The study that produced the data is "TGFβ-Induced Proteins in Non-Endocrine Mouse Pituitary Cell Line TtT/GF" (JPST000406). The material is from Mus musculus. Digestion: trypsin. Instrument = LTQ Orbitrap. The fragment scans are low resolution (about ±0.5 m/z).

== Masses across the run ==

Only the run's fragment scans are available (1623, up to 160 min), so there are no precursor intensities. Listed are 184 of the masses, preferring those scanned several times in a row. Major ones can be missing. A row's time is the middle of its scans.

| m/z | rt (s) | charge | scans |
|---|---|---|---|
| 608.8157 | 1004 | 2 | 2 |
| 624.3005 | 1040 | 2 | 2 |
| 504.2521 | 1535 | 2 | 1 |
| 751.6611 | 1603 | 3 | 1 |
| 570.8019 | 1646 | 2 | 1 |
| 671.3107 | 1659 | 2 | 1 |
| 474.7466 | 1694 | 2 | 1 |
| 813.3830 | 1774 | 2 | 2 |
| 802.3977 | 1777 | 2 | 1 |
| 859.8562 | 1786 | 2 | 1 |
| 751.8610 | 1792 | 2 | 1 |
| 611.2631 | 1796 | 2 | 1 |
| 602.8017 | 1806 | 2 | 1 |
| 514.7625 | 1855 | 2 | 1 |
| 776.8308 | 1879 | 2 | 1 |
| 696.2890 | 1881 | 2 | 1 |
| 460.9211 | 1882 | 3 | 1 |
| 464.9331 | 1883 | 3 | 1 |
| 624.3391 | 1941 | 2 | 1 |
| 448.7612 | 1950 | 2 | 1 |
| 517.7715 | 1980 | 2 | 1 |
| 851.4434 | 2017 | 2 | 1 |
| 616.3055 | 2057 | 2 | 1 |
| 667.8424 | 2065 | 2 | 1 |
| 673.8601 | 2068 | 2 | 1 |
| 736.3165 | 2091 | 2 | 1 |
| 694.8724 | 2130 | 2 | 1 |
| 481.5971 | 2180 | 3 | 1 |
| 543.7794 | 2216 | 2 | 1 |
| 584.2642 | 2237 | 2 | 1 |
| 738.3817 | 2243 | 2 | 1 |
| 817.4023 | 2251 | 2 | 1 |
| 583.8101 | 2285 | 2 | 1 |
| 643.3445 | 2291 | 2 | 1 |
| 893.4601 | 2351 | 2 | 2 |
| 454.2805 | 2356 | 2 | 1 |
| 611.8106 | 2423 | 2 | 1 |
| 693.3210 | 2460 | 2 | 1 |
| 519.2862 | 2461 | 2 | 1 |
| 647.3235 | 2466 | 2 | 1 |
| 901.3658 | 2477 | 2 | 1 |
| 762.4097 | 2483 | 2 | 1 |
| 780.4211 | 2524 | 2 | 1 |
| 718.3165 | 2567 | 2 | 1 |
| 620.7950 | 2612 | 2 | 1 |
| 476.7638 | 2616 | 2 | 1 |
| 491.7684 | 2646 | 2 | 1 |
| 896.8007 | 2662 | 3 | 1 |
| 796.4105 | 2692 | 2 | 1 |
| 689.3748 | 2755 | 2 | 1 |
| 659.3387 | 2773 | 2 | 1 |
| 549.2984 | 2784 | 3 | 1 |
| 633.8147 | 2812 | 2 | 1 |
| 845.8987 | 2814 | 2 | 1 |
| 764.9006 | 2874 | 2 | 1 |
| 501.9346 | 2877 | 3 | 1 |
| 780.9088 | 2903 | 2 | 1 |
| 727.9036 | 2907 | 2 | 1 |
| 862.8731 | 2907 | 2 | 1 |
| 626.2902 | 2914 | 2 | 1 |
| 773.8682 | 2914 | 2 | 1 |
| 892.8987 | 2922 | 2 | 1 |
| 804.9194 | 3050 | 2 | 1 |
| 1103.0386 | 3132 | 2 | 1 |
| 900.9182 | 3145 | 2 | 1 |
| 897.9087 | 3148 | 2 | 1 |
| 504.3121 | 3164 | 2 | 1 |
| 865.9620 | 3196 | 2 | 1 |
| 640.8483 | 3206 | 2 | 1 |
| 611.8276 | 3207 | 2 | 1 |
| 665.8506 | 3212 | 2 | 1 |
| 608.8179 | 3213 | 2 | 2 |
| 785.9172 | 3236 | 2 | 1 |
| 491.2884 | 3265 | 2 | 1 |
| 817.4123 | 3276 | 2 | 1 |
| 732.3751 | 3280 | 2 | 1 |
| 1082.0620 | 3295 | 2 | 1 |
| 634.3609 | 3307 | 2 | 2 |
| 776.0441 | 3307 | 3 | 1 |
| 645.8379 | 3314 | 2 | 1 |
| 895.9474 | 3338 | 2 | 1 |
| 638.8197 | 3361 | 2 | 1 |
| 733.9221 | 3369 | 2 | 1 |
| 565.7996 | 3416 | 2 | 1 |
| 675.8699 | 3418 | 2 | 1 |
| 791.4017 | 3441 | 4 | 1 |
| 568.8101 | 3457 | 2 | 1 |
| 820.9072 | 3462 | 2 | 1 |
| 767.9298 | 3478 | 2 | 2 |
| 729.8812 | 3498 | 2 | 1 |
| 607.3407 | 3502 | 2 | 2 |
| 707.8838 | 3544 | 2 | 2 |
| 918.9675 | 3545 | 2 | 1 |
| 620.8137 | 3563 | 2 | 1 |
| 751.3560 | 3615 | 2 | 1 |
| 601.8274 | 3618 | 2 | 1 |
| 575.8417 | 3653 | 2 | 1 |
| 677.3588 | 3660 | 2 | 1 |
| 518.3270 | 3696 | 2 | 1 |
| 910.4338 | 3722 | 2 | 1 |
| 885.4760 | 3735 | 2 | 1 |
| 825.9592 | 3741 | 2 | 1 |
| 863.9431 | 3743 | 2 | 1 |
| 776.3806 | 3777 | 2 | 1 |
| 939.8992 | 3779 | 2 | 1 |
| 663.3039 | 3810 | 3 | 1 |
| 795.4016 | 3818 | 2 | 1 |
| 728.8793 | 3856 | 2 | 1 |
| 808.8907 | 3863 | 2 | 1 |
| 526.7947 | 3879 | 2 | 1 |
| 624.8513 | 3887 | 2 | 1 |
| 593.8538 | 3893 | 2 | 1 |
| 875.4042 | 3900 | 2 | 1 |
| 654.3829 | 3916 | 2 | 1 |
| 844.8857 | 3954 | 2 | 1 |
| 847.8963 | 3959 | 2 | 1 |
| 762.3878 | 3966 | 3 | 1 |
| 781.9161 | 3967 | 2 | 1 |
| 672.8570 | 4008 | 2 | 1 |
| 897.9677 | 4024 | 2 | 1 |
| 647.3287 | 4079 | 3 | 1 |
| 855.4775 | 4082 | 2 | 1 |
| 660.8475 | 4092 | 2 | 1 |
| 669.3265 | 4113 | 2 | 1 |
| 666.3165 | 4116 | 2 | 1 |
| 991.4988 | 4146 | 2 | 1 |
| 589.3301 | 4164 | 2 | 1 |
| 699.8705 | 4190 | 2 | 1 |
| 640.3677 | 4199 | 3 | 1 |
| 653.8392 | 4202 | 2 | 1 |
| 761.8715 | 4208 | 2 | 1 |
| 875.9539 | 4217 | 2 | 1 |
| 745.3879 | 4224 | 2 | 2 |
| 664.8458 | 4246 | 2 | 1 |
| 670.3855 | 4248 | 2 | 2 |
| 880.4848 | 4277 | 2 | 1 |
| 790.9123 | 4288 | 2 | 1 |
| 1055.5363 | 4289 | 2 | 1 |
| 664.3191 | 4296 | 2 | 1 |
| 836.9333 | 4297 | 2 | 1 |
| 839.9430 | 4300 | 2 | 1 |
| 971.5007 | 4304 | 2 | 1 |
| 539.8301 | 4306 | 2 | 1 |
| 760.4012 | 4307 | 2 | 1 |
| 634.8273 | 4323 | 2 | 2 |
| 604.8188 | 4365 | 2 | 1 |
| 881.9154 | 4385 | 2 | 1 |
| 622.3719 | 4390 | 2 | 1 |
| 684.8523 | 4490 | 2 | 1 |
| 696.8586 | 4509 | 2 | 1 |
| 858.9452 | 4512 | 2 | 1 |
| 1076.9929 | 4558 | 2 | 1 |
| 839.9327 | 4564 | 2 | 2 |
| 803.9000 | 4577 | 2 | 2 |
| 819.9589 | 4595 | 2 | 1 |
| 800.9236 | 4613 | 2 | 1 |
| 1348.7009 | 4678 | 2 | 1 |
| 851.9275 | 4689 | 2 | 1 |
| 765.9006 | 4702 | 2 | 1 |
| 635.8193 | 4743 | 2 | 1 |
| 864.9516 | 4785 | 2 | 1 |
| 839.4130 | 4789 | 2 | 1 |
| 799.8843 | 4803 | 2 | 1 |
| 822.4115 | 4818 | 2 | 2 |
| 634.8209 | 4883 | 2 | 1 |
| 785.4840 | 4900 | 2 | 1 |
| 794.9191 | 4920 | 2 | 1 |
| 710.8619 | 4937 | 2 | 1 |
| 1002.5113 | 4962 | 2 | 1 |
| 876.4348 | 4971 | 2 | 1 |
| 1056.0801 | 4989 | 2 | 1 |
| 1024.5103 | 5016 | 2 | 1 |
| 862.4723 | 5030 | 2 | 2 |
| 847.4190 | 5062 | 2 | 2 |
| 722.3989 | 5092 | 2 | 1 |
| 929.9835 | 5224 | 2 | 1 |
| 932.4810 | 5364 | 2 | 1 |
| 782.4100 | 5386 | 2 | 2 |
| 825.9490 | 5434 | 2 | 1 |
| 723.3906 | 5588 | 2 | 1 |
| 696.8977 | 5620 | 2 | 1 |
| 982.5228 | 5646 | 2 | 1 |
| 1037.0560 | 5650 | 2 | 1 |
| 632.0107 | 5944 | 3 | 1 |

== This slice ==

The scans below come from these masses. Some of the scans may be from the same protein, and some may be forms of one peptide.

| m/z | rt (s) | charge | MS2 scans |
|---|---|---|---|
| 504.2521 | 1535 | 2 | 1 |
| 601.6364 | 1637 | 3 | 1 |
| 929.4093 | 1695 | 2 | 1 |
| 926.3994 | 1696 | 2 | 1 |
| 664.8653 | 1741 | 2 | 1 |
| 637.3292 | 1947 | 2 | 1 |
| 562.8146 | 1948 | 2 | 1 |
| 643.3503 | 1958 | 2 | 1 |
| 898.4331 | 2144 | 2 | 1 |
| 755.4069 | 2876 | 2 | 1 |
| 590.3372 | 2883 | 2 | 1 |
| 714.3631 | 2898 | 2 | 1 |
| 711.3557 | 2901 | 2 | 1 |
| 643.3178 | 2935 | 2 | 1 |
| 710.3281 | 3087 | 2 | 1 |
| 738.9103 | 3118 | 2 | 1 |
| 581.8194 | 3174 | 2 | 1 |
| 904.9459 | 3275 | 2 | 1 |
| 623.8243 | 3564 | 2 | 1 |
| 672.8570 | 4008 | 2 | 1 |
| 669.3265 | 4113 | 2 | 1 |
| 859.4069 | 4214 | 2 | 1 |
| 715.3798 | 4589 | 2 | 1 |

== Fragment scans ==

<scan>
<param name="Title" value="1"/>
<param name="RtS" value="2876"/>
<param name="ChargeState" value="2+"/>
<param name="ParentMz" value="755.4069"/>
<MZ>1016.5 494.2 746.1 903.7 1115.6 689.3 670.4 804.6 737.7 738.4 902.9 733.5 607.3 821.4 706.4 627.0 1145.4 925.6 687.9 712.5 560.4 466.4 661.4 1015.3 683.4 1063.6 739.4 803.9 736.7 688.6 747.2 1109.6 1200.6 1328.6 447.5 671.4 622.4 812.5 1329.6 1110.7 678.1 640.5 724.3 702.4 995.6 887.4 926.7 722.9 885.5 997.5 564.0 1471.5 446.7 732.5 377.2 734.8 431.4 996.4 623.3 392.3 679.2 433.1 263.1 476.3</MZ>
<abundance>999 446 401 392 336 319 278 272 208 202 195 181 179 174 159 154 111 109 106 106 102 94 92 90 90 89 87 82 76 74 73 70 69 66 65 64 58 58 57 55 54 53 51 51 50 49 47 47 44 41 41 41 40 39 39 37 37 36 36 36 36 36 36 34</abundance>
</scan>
Candidates: {"GISHVIVDEIHER(+6)": "high"}
Interpreted peaks: 560.4 y4 | 689.3 y5 | 804.6 y6 | 903.7 y7 | 1016.5 y8 | 1115.6 y9 | 627.0 y10^2+ | 670.4 y11^2+ | 494.2 b5 | 607.3 b6 | 706.4 b7 | 821.4 b8 | 1063.6 b10 | 1200.6 b11 | 885.5 y7-H2O | 661.4 y11-H2O^2+ | 377.2 b4-H2O | 476.3 b5-H2O | 688.6 b7-H2O | 466.4 a5 | 746.1 precursor-H2O^2+

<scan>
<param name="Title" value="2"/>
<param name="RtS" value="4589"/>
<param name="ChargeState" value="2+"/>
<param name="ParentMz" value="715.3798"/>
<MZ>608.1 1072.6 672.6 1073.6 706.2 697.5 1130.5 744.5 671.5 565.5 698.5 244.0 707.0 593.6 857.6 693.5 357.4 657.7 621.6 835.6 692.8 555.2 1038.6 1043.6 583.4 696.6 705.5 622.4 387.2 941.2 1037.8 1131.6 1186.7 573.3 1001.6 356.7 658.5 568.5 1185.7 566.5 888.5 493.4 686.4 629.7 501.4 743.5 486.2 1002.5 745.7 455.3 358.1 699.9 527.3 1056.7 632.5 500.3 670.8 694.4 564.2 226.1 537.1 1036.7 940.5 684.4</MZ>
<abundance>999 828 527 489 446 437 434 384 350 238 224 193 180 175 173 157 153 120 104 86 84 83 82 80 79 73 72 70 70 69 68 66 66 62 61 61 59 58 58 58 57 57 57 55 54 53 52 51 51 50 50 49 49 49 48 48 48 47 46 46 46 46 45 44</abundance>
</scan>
Candidates: {"LSVGESISLDEFK(+6)": "high"}
Interpreted peaks: 744.5 y6 | 857.6 y7 | 1073.6 y9 | 1130.5 y10 | 357.4 b4 | 486.2 b5 | 573.3 b6 | 686.4 b7 | 1001.6 b10 | 527.3 y4-NH3 | 1056.7 y9-NH3 | 555.2 b6-H2O | 706.2 precursor-H2O^2+ | 1131.6 y10 13C

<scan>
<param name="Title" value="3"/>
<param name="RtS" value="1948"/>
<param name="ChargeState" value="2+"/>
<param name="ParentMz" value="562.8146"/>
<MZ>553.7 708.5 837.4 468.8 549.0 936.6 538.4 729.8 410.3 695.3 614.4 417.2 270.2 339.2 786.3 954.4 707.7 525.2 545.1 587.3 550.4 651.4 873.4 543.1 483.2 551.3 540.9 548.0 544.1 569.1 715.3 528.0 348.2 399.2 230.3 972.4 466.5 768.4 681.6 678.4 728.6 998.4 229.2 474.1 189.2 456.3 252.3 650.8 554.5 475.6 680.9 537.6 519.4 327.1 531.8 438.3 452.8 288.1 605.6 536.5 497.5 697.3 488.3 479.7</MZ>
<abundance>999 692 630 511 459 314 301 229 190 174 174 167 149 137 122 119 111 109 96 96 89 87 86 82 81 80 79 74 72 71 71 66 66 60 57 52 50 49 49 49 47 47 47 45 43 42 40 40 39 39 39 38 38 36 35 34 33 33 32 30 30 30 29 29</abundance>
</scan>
Candidates: {"STVEGIQASVK(+6)": "high"}
Interpreted peaks: 252.3 y2 | 339.2 y3 | 410.3 y4 | 538.4 y5 | 651.4 y6 | 708.5 y7 | 837.4 y8 | 936.6 y9 | 468.8 y9^2+ | 519.4 y10^2+ | 189.2 b2 | 288.1 b3 | 417.2 b4 | 474.1 b5 | 587.3 b6 | 715.3 b7 | 786.3 b8 | 873.4 b9 | 972.4 b10 | 270.2 b3-H2O | 399.2 b4-H2O | 456.3 b5-H2O | 569.1 b6-H2O | 697.3 b7-H2O | 768.4 b8-H2O | 954.4 b10-H2O | 553.7 precursor-H2O^2+

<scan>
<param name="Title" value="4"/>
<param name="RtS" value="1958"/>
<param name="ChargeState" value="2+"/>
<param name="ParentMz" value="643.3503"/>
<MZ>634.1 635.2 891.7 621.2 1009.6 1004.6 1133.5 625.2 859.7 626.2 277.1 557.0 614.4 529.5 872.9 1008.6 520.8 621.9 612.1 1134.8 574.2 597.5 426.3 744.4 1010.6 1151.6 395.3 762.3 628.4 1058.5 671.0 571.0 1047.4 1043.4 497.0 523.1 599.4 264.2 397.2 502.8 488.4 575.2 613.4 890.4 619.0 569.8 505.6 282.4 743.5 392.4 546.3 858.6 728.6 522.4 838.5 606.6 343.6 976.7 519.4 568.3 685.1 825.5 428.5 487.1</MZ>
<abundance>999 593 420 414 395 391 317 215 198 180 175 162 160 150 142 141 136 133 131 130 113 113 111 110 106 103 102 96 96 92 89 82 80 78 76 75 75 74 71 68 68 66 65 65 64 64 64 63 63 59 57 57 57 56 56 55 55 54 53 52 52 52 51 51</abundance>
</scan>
Candidates: {"NR(+6)PLSGMELEK(+6)": "high"}
Interpreted peaks: 395.3 y3 | 1009.6 y9 | 277.1 b2 | 487.1 b4 | 574.2 b5 | 762.3 b7 | 891.7 b8 | 1004.6 b9 | 1133.5 b10 | 264.2 y2-H2O | 613.4 b6-H2O | 614.4 b6-NH3 | 744.4 b7-H2O | 546.3 a5 | 634.1 precursor-H2O^2+ | 1010.6 y9 13C

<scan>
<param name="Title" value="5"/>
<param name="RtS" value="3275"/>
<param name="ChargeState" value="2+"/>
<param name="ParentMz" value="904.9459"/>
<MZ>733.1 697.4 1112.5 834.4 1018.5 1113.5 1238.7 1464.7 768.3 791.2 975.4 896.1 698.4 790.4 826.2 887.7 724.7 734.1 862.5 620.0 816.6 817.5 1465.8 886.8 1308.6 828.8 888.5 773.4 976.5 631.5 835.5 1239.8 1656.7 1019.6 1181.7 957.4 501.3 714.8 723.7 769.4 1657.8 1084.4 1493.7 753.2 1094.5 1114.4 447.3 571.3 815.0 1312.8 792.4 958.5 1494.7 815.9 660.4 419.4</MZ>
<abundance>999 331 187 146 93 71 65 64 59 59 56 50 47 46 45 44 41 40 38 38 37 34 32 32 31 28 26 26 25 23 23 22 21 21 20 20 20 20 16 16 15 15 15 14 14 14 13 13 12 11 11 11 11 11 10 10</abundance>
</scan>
Candidates: {"SAADPEGYLAHPVNAYK(+6)": "high"}
Interpreted peaks: 501.3 y4 | 697.4 y6 | 834.4 y7 | 1018.5 y9 | 1181.7 y10 | 1238.7 y11 | 620.0 y11^2+ | 1464.7 y13 | 733.1 y13^2+ | 790.4 y14^2+ | 791.2 b8 | 975.4 b10 | 1112.5 b11 | 1308.6 b13 | 1493.7 b15 | 1656.7 b16 | 828.8 b16^2+ | 773.4 b8-H2O | 957.4 b10-H2O | 896.1 precursor-H2O^2+ | 698.4 y6 13C | 792.4 b8 13C | 835.5 y7 13C | 958.5 b10-H2O 13C | 976.5 b10 13C | 1019.6 y9 13C | 1113.5 b11 13C | 1239.8 y11 13C | 1465.8 y13 13C | 1494.7 b15 13C | 1657.8 b16 13C

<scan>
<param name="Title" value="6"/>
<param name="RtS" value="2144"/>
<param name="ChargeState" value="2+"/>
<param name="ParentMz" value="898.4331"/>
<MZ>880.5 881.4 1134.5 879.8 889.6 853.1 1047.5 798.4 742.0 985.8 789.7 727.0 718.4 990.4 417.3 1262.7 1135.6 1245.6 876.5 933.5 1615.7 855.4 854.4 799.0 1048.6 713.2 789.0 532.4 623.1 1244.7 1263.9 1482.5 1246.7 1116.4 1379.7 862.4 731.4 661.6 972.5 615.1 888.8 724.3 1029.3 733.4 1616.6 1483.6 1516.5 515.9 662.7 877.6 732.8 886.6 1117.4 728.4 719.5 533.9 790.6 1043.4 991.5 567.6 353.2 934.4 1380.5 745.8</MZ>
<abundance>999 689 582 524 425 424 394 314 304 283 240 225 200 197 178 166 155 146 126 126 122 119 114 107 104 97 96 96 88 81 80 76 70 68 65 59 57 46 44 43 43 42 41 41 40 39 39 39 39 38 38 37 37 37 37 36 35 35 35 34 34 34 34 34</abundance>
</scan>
Candidates: {"SLLGYQSGGGSAGEDHVR(+6)": "high"}
Interpreted peaks: 417.3 y3 | 532.4 y4 | 718.4 y6 | 876.5 y8 | 933.5 y9 | 990.4 y10 | 1047.5 y11 | 1134.5 y12 | 1262.7 y13 | 742.0 y15^2+ | 798.4 y16^2+ | 1135.6 b13 | 1379.7 b15 | 1615.7 b17 | 972.5 y10-H2O | 1245.6 y13-NH3 | 353.2 b4-H2O | 731.4 b7-H2O | 889.6 precursor-H2O^2+ | 719.5 y6 13C | 877.6 y8 13C | 934.4 y9 13C | 991.5 y10 13C | 1048.6 y11 13C | 1380.5 b15 13C | 1616.6 b17 13C

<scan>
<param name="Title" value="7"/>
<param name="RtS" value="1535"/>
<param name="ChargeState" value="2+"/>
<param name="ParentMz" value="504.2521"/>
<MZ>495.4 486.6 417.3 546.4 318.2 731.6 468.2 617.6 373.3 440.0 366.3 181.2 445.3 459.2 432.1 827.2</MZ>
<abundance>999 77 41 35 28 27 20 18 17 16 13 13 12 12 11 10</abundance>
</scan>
Candidates: {"EFNAEVHR(+6)": "high"}
Interpreted peaks: 181.2 y1 | 318.2 y2 | 417.3 y3 | 546.4 y4 | 731.6 y6 | 495.4 precursor-H2O^2+

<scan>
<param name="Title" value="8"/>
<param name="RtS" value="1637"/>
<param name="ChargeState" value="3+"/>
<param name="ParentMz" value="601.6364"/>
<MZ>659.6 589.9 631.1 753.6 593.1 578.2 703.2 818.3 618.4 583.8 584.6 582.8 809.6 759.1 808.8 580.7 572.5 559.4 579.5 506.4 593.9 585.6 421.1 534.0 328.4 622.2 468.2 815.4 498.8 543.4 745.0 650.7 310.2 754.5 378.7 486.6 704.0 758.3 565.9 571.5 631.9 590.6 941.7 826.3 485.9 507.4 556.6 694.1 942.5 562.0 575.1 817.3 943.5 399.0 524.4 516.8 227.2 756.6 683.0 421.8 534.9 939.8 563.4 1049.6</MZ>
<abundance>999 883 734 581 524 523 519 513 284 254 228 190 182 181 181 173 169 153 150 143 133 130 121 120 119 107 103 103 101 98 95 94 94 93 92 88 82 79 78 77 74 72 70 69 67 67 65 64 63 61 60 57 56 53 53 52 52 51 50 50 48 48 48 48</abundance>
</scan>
Candidates: {"APETSGPPPVDHPPPSSK(+6)": "high"}
Interpreted peaks: 618.4 y6 | 534.0 y10^2+ | 582.8 y11^2+ | 631.1 y12^2+ | 421.1 y12^3+ | 659.6 y13^2+ | 703.2 y14^2+ | 753.6 y15^2+ | 818.3 y16^2+ | 578.2 y17^3+ | 399.0 b4 | 543.4 b6 | 593.1 b12^2+ | 468.2 b5-H2O | 584.6 b12-H2O^2+ | 310.2 y3-NH3 or y6^2+

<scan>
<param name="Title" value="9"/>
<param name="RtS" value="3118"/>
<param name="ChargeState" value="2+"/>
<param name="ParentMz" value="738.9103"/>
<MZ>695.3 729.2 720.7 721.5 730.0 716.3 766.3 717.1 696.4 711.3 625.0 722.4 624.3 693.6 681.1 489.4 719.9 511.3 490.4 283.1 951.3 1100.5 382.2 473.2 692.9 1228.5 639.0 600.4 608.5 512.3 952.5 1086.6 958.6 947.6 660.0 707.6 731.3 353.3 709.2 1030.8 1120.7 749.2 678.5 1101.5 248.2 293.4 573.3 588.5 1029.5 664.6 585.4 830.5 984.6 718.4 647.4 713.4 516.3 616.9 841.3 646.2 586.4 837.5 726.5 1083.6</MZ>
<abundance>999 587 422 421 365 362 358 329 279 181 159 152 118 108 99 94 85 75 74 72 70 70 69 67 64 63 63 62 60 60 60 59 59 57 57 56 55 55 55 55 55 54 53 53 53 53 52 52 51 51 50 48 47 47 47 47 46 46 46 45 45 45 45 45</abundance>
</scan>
Candidates: no peptide assigned

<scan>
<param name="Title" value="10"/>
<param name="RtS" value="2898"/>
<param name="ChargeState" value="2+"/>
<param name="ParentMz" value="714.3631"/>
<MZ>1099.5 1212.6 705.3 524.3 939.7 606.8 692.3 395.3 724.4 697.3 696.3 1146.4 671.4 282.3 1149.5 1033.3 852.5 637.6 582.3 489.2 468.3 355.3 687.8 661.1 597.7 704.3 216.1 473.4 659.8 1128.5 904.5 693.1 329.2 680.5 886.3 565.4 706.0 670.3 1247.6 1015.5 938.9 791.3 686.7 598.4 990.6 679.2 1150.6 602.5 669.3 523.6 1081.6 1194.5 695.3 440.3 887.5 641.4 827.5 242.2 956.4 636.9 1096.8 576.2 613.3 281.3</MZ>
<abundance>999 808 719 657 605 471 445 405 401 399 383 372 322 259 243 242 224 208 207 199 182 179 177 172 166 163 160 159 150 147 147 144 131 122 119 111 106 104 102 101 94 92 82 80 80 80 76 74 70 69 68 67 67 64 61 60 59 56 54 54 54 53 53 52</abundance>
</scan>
Candidates: {"SQLC(cam)SQSLEITR(+6)": "high"}
Interpreted peaks: 282.3 y2 | 395.3 y3 | 524.3 y4 | 637.6 y5 | 724.4 y6 | 852.5 y7 | 939.7 y8 | 1099.5 y9 | 1212.6 y10 | 606.8 y10^2+ | 216.1 b2 | 329.2 b3 | 489.2 b4 | 576.2 b5 | 704.3 b6 | 791.3 b7 | 904.5 b8 | 1033.3 b9 | 1146.4 b10 | 1247.6 b11 | 1081.6 y9-H2O | 1194.5 y10-H2O | 886.3 b8-H2O | 1015.5 b9-H2O | 1128.5 b10-H2O | 705.3 precursor-H2O^2+

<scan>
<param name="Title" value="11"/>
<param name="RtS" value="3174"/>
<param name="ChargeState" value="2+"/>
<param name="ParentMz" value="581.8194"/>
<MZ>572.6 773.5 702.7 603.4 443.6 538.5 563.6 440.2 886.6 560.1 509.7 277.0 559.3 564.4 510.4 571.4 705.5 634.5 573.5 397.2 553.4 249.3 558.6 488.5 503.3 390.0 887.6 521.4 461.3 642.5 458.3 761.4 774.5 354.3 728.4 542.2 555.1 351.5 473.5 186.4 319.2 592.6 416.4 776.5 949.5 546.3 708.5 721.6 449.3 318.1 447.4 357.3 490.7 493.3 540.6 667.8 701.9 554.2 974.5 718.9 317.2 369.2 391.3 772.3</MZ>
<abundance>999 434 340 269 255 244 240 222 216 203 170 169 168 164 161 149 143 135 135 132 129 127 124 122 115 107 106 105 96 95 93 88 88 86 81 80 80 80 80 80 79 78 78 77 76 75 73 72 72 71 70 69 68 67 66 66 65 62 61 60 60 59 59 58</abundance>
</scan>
Candidates: {"FELAVDAVHR(+6)": "fairly high"}
Interpreted peaks: 318.1 y2 | 488.5 y4 | 603.4 y5 | 702.7 y6 | 773.5 y7 | 886.6 y8 | 277.0 b2 | 461.3 b4 | 728.4 b7-H2O | 249.3 a2 | 572.6 precursor-H2O^2+ | 774.5 y7 13C | 887.6 y8 13C

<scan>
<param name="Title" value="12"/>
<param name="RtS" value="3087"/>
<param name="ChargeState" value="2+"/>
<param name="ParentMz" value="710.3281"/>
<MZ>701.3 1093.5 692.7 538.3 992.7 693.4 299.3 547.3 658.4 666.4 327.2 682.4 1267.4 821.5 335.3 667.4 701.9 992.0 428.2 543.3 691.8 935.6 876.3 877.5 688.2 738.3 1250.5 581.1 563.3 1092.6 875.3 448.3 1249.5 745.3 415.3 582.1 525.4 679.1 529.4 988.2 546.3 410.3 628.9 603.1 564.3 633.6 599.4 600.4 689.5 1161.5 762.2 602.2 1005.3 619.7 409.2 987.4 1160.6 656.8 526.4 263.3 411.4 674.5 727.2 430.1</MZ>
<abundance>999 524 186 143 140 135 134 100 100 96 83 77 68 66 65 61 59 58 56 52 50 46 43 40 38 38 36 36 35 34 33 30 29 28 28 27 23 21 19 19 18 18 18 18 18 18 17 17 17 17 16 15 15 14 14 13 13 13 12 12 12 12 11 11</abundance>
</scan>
Candidates: {"YYTGNYDQYVK(+6)": "high"}
Interpreted peaks: 415.3 y3 | 543.3 y4 | 658.4 y5 | 821.5 y6 | 935.6 y7 | 992.7 y8 | 1093.5 y9 | 547.3 y9^2+ | 327.2 b2 | 428.2 b3 | 1267.4 b10 | 525.4 y4-H2O | 538.3 y9-H2O^2+ | 745.3 b6-NH3 | 1249.5 b10-H2O | 1250.5 b10-NH3 | 299.3 a2 | 701.3 precursor-H2O^2+

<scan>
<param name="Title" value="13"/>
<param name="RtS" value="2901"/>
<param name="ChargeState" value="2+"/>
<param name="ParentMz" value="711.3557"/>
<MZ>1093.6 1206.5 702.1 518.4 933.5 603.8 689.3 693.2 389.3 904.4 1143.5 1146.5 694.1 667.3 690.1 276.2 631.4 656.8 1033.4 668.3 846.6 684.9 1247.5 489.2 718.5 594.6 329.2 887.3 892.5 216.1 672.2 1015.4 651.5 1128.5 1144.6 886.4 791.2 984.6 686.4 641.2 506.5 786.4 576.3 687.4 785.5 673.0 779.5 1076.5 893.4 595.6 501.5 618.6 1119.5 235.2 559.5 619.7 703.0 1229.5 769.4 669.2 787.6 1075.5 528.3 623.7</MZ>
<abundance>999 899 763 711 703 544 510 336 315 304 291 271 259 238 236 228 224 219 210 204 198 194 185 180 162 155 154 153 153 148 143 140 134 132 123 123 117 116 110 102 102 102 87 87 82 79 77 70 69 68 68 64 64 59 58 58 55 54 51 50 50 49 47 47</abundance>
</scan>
Compared with scan 10, this peptide measures about 6.01 Da lighter. Recurring here: scan 10's b3, b4, b5, b7, b8, b9, b10 and b11. Shifted by that mass: scan 10's y2 to 276.2, y3 to 389.3, y4 to 518.4, y5 to 631.4, y6 to 718.5.
Candidates: {"SQLC(cam)SQSLEITR": "high"}
Interpreted peaks: 276.2 y2 | 389.3 y3 | 518.4 y4 | 631.4 y5 | 718.5 y6 | 846.6 y7 | 933.5 y8 | 1093.6 y9 | 1206.5 y10 | 603.8 y10^2+ | 216.1 b2 | 329.2 b3 | 489.2 b4 | 576.3 b5 | 791.2 b7 | 904.4 b8 | 1033.4 b9 | 1146.5 b10 | 1247.5 b11 | 1075.5 y9-H2O | 1076.5 y9-NH3 | 559.5 b5-NH3 | 686.4 b6-H2O | 886.4 b8-H2O | 887.3 b8-NH3 | 1015.4 b9-H2O | 1128.5 b10-H2O | 1229.5 b11-H2O | 702.1 precursor-H2O^2+

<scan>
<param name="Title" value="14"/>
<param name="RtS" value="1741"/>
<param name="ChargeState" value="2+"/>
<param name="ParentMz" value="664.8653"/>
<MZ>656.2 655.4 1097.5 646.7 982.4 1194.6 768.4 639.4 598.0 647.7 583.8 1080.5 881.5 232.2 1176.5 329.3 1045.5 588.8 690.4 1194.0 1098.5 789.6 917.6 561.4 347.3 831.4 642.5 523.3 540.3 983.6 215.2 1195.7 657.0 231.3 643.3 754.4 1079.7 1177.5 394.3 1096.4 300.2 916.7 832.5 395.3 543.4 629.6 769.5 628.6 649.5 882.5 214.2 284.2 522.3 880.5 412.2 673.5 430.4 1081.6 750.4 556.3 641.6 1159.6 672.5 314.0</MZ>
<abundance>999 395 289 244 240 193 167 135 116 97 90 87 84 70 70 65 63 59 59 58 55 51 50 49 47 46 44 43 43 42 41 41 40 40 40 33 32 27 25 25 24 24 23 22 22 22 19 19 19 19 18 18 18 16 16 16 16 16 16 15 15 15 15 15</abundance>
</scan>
Candidates: {"K(+6)PDTIEVQQMK(+6)": "high"}
Interpreted peaks: 284.2 y2 | 412.2 y3 | 540.3 y4 | 639.4 y5 | 768.4 y6 | 881.5 y7 | 982.4 y8 | 1097.5 y9 | 1194.6 y10 | 598.0 y10^2+ | 232.2 b2 | 347.3 b3 | 561.4 b5 | 690.4 b6 | 789.6 b7 | 917.6 b8 | 1045.5 b9 | 394.3 y3-H2O | 1079.7 y9-H2O | 1080.5 y9-NH3 | 215.2 b2-NH3 | 329.3 b3-H2O | 543.4 b5-H2O | 656.2 precursor-H2O^2+ | 769.5 y6 13C | 882.5 y7 13C | 1081.6 y9-NH3 13C | 1098.5 y9 13C | 1195.7 y10 13C

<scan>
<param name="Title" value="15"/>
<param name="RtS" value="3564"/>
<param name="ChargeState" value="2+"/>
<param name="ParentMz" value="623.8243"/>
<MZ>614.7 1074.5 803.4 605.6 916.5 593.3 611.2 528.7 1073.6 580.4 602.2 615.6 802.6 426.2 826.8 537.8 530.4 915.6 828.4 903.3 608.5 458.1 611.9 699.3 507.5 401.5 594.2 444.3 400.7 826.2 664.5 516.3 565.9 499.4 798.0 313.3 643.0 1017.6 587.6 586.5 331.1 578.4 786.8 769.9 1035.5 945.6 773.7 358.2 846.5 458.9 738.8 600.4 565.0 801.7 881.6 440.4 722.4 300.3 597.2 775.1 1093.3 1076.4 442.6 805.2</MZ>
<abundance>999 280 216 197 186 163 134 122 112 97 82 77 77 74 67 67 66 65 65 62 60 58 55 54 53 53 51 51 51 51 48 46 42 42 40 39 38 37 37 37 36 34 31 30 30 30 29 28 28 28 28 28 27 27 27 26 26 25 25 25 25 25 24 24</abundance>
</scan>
Candidates: {"TAGTIC(cam)LETFK(+6)": "high"}
Interpreted peaks: 300.3 y2 | 530.4 y4 | 803.4 y6 | 916.5 y7 | 1017.6 y8 | 1074.5 y9 | 331.1 b4 | 444.3 b5 | 846.5 b8 | 426.2 b5-H2O | 699.3 b7-H2O | 828.4 b8-H2O | 614.7 precursor-H2O^2+

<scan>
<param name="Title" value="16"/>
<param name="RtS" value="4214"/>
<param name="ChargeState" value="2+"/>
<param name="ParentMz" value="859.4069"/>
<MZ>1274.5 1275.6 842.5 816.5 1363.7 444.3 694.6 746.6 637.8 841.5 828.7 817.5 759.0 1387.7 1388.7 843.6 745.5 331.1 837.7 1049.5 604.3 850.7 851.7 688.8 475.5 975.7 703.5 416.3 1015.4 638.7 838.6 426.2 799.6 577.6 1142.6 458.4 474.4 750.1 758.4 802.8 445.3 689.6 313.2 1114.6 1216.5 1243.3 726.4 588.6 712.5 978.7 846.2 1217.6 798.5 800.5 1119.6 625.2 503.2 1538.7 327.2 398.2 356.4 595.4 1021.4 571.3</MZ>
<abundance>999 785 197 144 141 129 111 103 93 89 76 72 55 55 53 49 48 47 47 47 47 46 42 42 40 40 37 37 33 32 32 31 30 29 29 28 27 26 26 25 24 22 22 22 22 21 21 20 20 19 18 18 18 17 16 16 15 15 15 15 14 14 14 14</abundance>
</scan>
Candidates: {"TTQIPQWC(cam)VEYMR(+6)": "high"}
Interpreted peaks: 604.3 y4 | 703.5 y5 | 1049.5 y7 | 1274.5 y9 | 637.8 y9^2+ | 1387.7 y10 | 694.6 y10^2+ | 758.4 y11^2+ | 331.1 b3 | 444.3 b4 | 1015.4 b8 | 1114.6 b9 | 313.2 b3-H2O | 426.2 b4-H2O | 416.3 a4 | 445.3 b4 13C | 1275.6 y9 13C

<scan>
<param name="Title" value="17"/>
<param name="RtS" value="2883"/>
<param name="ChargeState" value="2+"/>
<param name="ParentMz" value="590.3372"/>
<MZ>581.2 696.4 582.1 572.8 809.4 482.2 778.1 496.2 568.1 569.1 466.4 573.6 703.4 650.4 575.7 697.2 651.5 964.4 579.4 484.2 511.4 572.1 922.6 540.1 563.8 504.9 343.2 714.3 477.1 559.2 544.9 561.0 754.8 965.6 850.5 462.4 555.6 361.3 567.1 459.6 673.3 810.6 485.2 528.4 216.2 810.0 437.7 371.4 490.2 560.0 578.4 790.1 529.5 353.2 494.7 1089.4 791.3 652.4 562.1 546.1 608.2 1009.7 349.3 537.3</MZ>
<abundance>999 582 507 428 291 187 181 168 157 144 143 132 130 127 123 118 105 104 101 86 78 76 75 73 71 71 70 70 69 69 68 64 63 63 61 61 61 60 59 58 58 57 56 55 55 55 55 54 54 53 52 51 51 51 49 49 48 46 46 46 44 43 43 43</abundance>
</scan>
Candidates: {"IGSLIDVNQSK(+6)": "high"}
Interpreted peaks: 482.2 y4 | 696.4 y6 | 809.4 y7 | 484.2 b5 | 496.2 y9-H2O^2+ | 353.2 b4-H2O | 466.4 b5-H2O | 343.2 a4

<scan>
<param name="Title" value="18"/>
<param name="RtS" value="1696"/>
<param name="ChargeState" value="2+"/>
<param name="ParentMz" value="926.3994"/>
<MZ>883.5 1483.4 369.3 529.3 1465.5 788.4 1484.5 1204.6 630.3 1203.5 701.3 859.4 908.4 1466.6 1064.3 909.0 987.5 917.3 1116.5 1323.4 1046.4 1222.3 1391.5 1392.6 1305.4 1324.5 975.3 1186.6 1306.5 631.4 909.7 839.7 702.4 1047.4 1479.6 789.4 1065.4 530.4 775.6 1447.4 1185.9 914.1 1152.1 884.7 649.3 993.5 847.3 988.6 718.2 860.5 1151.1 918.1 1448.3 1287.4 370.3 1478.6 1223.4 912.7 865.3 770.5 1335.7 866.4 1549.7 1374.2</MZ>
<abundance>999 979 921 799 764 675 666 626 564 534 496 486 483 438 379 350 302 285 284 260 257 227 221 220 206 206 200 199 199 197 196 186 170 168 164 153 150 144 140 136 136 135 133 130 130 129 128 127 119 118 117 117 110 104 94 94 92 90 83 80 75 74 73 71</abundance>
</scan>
Candidates: {"SSQASGMSEQASATC(cam)PPR": "high"}
Interpreted peaks: 369.3 y3 | 529.3 y4 | 630.3 y5 | 701.3 y6 | 788.4 y7 | 859.4 y8 | 987.5 y9 | 1116.5 y10 | 1203.5 y11 | 1391.5 y13 | 1478.6 y14 | 1549.7 y15 | 775.6 y15^2+ | 839.7 y16^2+ | 649.3 b7 | 865.3 b9 | 993.5 b10 | 1064.3 b11 | 1323.4 b14 | 847.3 b9-H2O | 1046.4 b11-H2O | 1465.5 b15-H2O | 917.3 precursor-H2O^2+ | 370.3 y3 13C | 530.4 y4 13C | 631.4 y5 13C | 702.4 y6 13C | 789.4 y7 13C | 860.5 y8 13C | 988.6 y9 13C | 1065.4 b11 13C | 1324.5 b14 13C | 1392.6 y13 13C | 1466.6 b15-H2O 13C

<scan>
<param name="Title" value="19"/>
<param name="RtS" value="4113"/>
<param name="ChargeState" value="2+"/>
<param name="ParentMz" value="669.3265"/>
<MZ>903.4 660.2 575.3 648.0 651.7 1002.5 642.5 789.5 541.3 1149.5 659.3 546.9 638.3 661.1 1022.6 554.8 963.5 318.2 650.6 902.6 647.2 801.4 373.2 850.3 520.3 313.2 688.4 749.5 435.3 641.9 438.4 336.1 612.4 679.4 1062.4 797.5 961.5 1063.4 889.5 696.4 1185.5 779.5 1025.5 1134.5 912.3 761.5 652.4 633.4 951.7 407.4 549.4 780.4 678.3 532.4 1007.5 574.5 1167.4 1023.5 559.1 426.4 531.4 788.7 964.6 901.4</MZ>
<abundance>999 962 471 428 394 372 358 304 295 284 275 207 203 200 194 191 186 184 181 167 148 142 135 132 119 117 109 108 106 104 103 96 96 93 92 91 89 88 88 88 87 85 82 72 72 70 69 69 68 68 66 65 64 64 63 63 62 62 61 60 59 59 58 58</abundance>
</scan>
Candidates: {"TSFVNFTDIC(cam)K(+6)": "high"}
Interpreted peaks: 313.2 y2 | 426.4 y3 | 541.3 y4 | 642.5 y5 | 789.5 y6 | 903.4 y7 | 1002.5 y8 | 1149.5 y9 | 575.3 y9^2+ | 336.1 b3 | 435.3 b4 | 549.4 b5 | 696.4 b6 | 797.5 b7 | 912.3 b8 | 1025.5 b9 | 1185.5 b10 | 318.2 b3-H2O | 531.4 b5-H2O | 532.4 b5-NH3 | 678.3 b6-H2O | 679.4 b6-NH3 | 1007.5 b9-H2O | 1167.4 b10-H2O | 407.4 a4 | 660.2 precursor-H2O^2+

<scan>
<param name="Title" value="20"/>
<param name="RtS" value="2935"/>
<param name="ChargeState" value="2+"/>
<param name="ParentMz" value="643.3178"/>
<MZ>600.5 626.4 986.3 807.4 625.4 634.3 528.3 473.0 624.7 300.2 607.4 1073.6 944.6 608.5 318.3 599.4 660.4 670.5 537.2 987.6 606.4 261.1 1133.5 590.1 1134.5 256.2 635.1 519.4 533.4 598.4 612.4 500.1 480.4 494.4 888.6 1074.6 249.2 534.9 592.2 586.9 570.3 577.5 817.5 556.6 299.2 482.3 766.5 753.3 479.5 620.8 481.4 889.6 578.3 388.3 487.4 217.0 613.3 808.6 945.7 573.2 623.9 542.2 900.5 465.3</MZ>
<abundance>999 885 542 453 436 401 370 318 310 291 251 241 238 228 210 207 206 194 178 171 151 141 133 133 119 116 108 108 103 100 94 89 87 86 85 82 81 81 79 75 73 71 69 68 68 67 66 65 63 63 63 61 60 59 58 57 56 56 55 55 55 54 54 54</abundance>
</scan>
Candidates: {"LVEHFC(cam)AEFK(+6)": "high"}
Interpreted peaks: 300.2 y2 | 660.4 y5 | 807.4 y6 | 944.6 y7 | 473.0 y7^2+ | 1073.6 y8 | 537.2 y8^2+ | 586.9 y9^2+ | 626.4 b5 | 986.3 b8 | 1133.5 b9 | 482.3 y4-H2O | 528.3 y8-H2O^2+ | 598.4 a5 | 634.3 precursor-H2O^2+ | 808.6 y6 13C | 945.7 y7 13C | 1074.6 y8 13C | 1134.5 b9 13C

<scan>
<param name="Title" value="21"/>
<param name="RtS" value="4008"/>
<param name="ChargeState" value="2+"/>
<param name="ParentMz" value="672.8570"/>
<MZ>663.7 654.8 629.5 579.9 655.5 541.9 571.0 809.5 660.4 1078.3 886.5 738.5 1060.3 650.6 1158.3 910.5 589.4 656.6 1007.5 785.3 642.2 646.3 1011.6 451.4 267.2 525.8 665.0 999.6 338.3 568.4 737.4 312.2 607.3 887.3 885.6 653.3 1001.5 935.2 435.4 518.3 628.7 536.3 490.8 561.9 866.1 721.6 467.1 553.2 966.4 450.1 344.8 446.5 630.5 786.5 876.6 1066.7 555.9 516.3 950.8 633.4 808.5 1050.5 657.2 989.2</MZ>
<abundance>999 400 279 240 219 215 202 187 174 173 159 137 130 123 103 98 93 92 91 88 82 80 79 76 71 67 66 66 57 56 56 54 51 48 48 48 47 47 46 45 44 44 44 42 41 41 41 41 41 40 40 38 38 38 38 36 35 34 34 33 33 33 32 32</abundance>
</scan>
Candidates: {"SVFTTAASELANK(+6)": "high"}
Interpreted peaks: 267.2 y2 | 338.3 y3 | 451.4 y4 | 738.5 y7 | 809.5 y8 | 910.5 y9 | 1011.6 y10 | 579.9 y11^2+ | 629.5 y12^2+ | 435.4 b4 | 536.3 b5 | 607.3 b6 | 1007.5 b10 | 571.0 y11-H2O^2+ | 518.3 b5-H2O | 589.4 b6-H2O | 660.4 b7-H2O | 876.6 b9-H2O | 737.4 a8 | 663.7 precursor-H2O^2+

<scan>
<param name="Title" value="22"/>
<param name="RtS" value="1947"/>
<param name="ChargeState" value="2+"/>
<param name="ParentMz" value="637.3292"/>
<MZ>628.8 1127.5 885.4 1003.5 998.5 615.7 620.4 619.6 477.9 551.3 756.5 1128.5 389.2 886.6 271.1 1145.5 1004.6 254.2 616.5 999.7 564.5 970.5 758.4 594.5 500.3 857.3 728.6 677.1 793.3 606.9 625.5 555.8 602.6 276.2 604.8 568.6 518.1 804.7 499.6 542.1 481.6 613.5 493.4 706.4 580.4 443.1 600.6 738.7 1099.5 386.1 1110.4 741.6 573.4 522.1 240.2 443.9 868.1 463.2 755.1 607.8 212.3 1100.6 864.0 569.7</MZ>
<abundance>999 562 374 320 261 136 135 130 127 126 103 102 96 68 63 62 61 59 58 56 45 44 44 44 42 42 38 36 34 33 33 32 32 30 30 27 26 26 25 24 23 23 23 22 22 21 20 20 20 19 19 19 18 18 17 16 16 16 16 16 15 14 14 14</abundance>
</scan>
Candidates: {"NRPLSGMELEK": "high"}
Interpreted peaks: 276.2 y2 | 389.2 y3 | 518.1 y4 | 706.4 y6 | 793.3 y7 | 1003.5 y9 | 580.4 y10^2+ | 271.1 b2 | 756.5 b7 | 885.4 b8 | 998.5 b9 | 1127.5 b10 | 500.3 y4-H2O | 254.2 b2-NH3 | 551.3 b5-NH3 | 970.5 a9 | 999.7 b9 13C | 1004.6 y9 13C | 1128.5 b10 13C

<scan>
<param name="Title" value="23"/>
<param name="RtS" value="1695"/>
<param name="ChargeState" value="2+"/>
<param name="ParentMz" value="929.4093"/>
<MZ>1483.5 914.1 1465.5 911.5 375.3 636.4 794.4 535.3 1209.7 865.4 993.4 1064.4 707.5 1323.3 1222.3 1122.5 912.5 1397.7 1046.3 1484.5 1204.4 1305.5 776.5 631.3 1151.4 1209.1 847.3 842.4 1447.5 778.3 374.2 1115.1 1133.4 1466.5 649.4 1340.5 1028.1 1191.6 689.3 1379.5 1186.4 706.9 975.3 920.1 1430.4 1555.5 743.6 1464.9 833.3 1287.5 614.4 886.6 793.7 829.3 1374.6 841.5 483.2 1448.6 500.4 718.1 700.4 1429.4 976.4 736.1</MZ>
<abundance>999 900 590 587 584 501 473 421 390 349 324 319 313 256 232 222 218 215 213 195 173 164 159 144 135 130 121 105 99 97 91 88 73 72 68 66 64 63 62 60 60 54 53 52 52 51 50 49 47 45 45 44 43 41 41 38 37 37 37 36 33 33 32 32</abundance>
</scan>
Relative to scan 18, this peptide measures about 6.02 Da heavier. Shared peaks include scan 18's b7 and b11. Moved by the same mass: that scan's y3 to 375.3, y4 to 535.3, y5 to 636.4, y6 to 707.5, y7 to 794.4.
Candidates: {"SSQASGMSEQASATC(cam)PPR(+6)": "high"}
Interpreted peaks: 375.3 y3 | 535.3 y4 | 636.4 y5 | 707.5 y6 | 794.4 y7 | 1122.5 y10 | 1209.7 y11 | 1340.5 y12 | 1397.7 y13 | 1555.5 y15 | 778.3 y15^2+ | 842.4 y16^2+ | 374.2 b4 | 649.4 b7 | 1064.4 b11 | 1151.4 b12 | 1222.3 b13 | 1483.5 b15 | 689.3 y6-H2O | 776.5 y7-H2O | 1191.6 y11-H2O | 1379.5 y13-H2O | 500.4 b6-H2O | 631.3 b7-H2O | 718.1 b8-H2O | 1046.3 b11-H2O | 1133.4 b12-H2O | 1204.4 b13-H2O | 1305.5 b14-H2O | 1465.5 b15-H2O | 847.3 b9-H2O or y8-H2O | 865.4 y8 or b9 | 993.4 y9 or b10

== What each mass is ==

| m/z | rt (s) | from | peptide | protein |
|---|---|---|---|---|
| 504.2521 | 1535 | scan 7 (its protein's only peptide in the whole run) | EFNAEVHR(+6) | Rpl5 (rests on one peptide) |
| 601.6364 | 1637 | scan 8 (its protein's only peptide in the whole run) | APETSGPPPVDHPPPSSK(+6) | Sra1 (rests on one peptide) |
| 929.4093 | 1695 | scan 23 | SSQASGMSEQASATC(cam)PPR(+6) | Uso1 |
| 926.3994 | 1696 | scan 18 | SSQASGMSEQASATC(cam)PPR | Uso1 |
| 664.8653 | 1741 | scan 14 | K(+6)PDTIEVQQMK(+6) | Msn (or a close relative) |
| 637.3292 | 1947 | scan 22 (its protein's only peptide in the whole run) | NRPLSGMELEK | Prune2 (rests on one peptide) |
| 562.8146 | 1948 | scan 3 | STVEGIQASVK(+6) | Vcl |
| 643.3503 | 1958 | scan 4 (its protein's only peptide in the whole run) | NR(+6)PLSGMELEK(+6) | Prune2 (rests on one peptide) |
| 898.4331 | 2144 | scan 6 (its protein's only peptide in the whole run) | SLLGYQSGGGSAGEDHVR(+6) | Cyp20a1 (rests on one peptide) |
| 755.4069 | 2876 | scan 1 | GISHVIVDEIHER(+6) | Dhx9 |
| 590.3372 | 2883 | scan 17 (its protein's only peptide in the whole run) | IGSLIDVNQSK(+6) | Magohb (or a close relative) (rests on one peptide) |
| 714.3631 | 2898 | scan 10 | SQLC(cam)SQSLEITR(+6) | Uso1 |
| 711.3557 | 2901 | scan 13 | SQLC(cam)SQSLEITR | Uso1 |
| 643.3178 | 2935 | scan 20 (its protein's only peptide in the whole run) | LVEHFC(cam)AEFK(+6) | Hsph1 (rests on one peptide) |
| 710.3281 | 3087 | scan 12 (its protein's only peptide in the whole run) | YYTGNYDQYVK(+6) | Abcf2 (rests on one peptide) |
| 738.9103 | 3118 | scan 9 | no label | - |
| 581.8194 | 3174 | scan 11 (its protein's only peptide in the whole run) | FELAVDAVHR(+6) | Atxn2l (rests on one peptide) |
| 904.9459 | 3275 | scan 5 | SAADPEGYLAHPVNAYK(+6) | P4ha2 |
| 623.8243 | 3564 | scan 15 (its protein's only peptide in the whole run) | TAGTIC(cam)LETFK(+6) | Gspt2 (or a close relative) (rests on one peptide) |
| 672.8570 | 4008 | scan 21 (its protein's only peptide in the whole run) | SVFTTAASELANK(+6) | Ranbp2 (rests on one peptide) |
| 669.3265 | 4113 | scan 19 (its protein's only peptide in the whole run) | TSFVNFTDIC(cam)K(+6) | Eif2s2 (rests on one peptide) |
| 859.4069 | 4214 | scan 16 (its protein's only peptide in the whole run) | TTQIPQWC(cam)VEYMR(+6) | Dhx15 (rests on one peptide) |
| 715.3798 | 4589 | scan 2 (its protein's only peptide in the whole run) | LSVGESISLDEFK(+6) | Micu2 (rests on one peptide) |

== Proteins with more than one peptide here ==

- Scans 10, 13, 18 and 23: 2 peptides of General vesicular transport factor p115 (Uso1, Q9Z1Z0). These scans cover residues 765-782 and 799-810 of its 959 residues.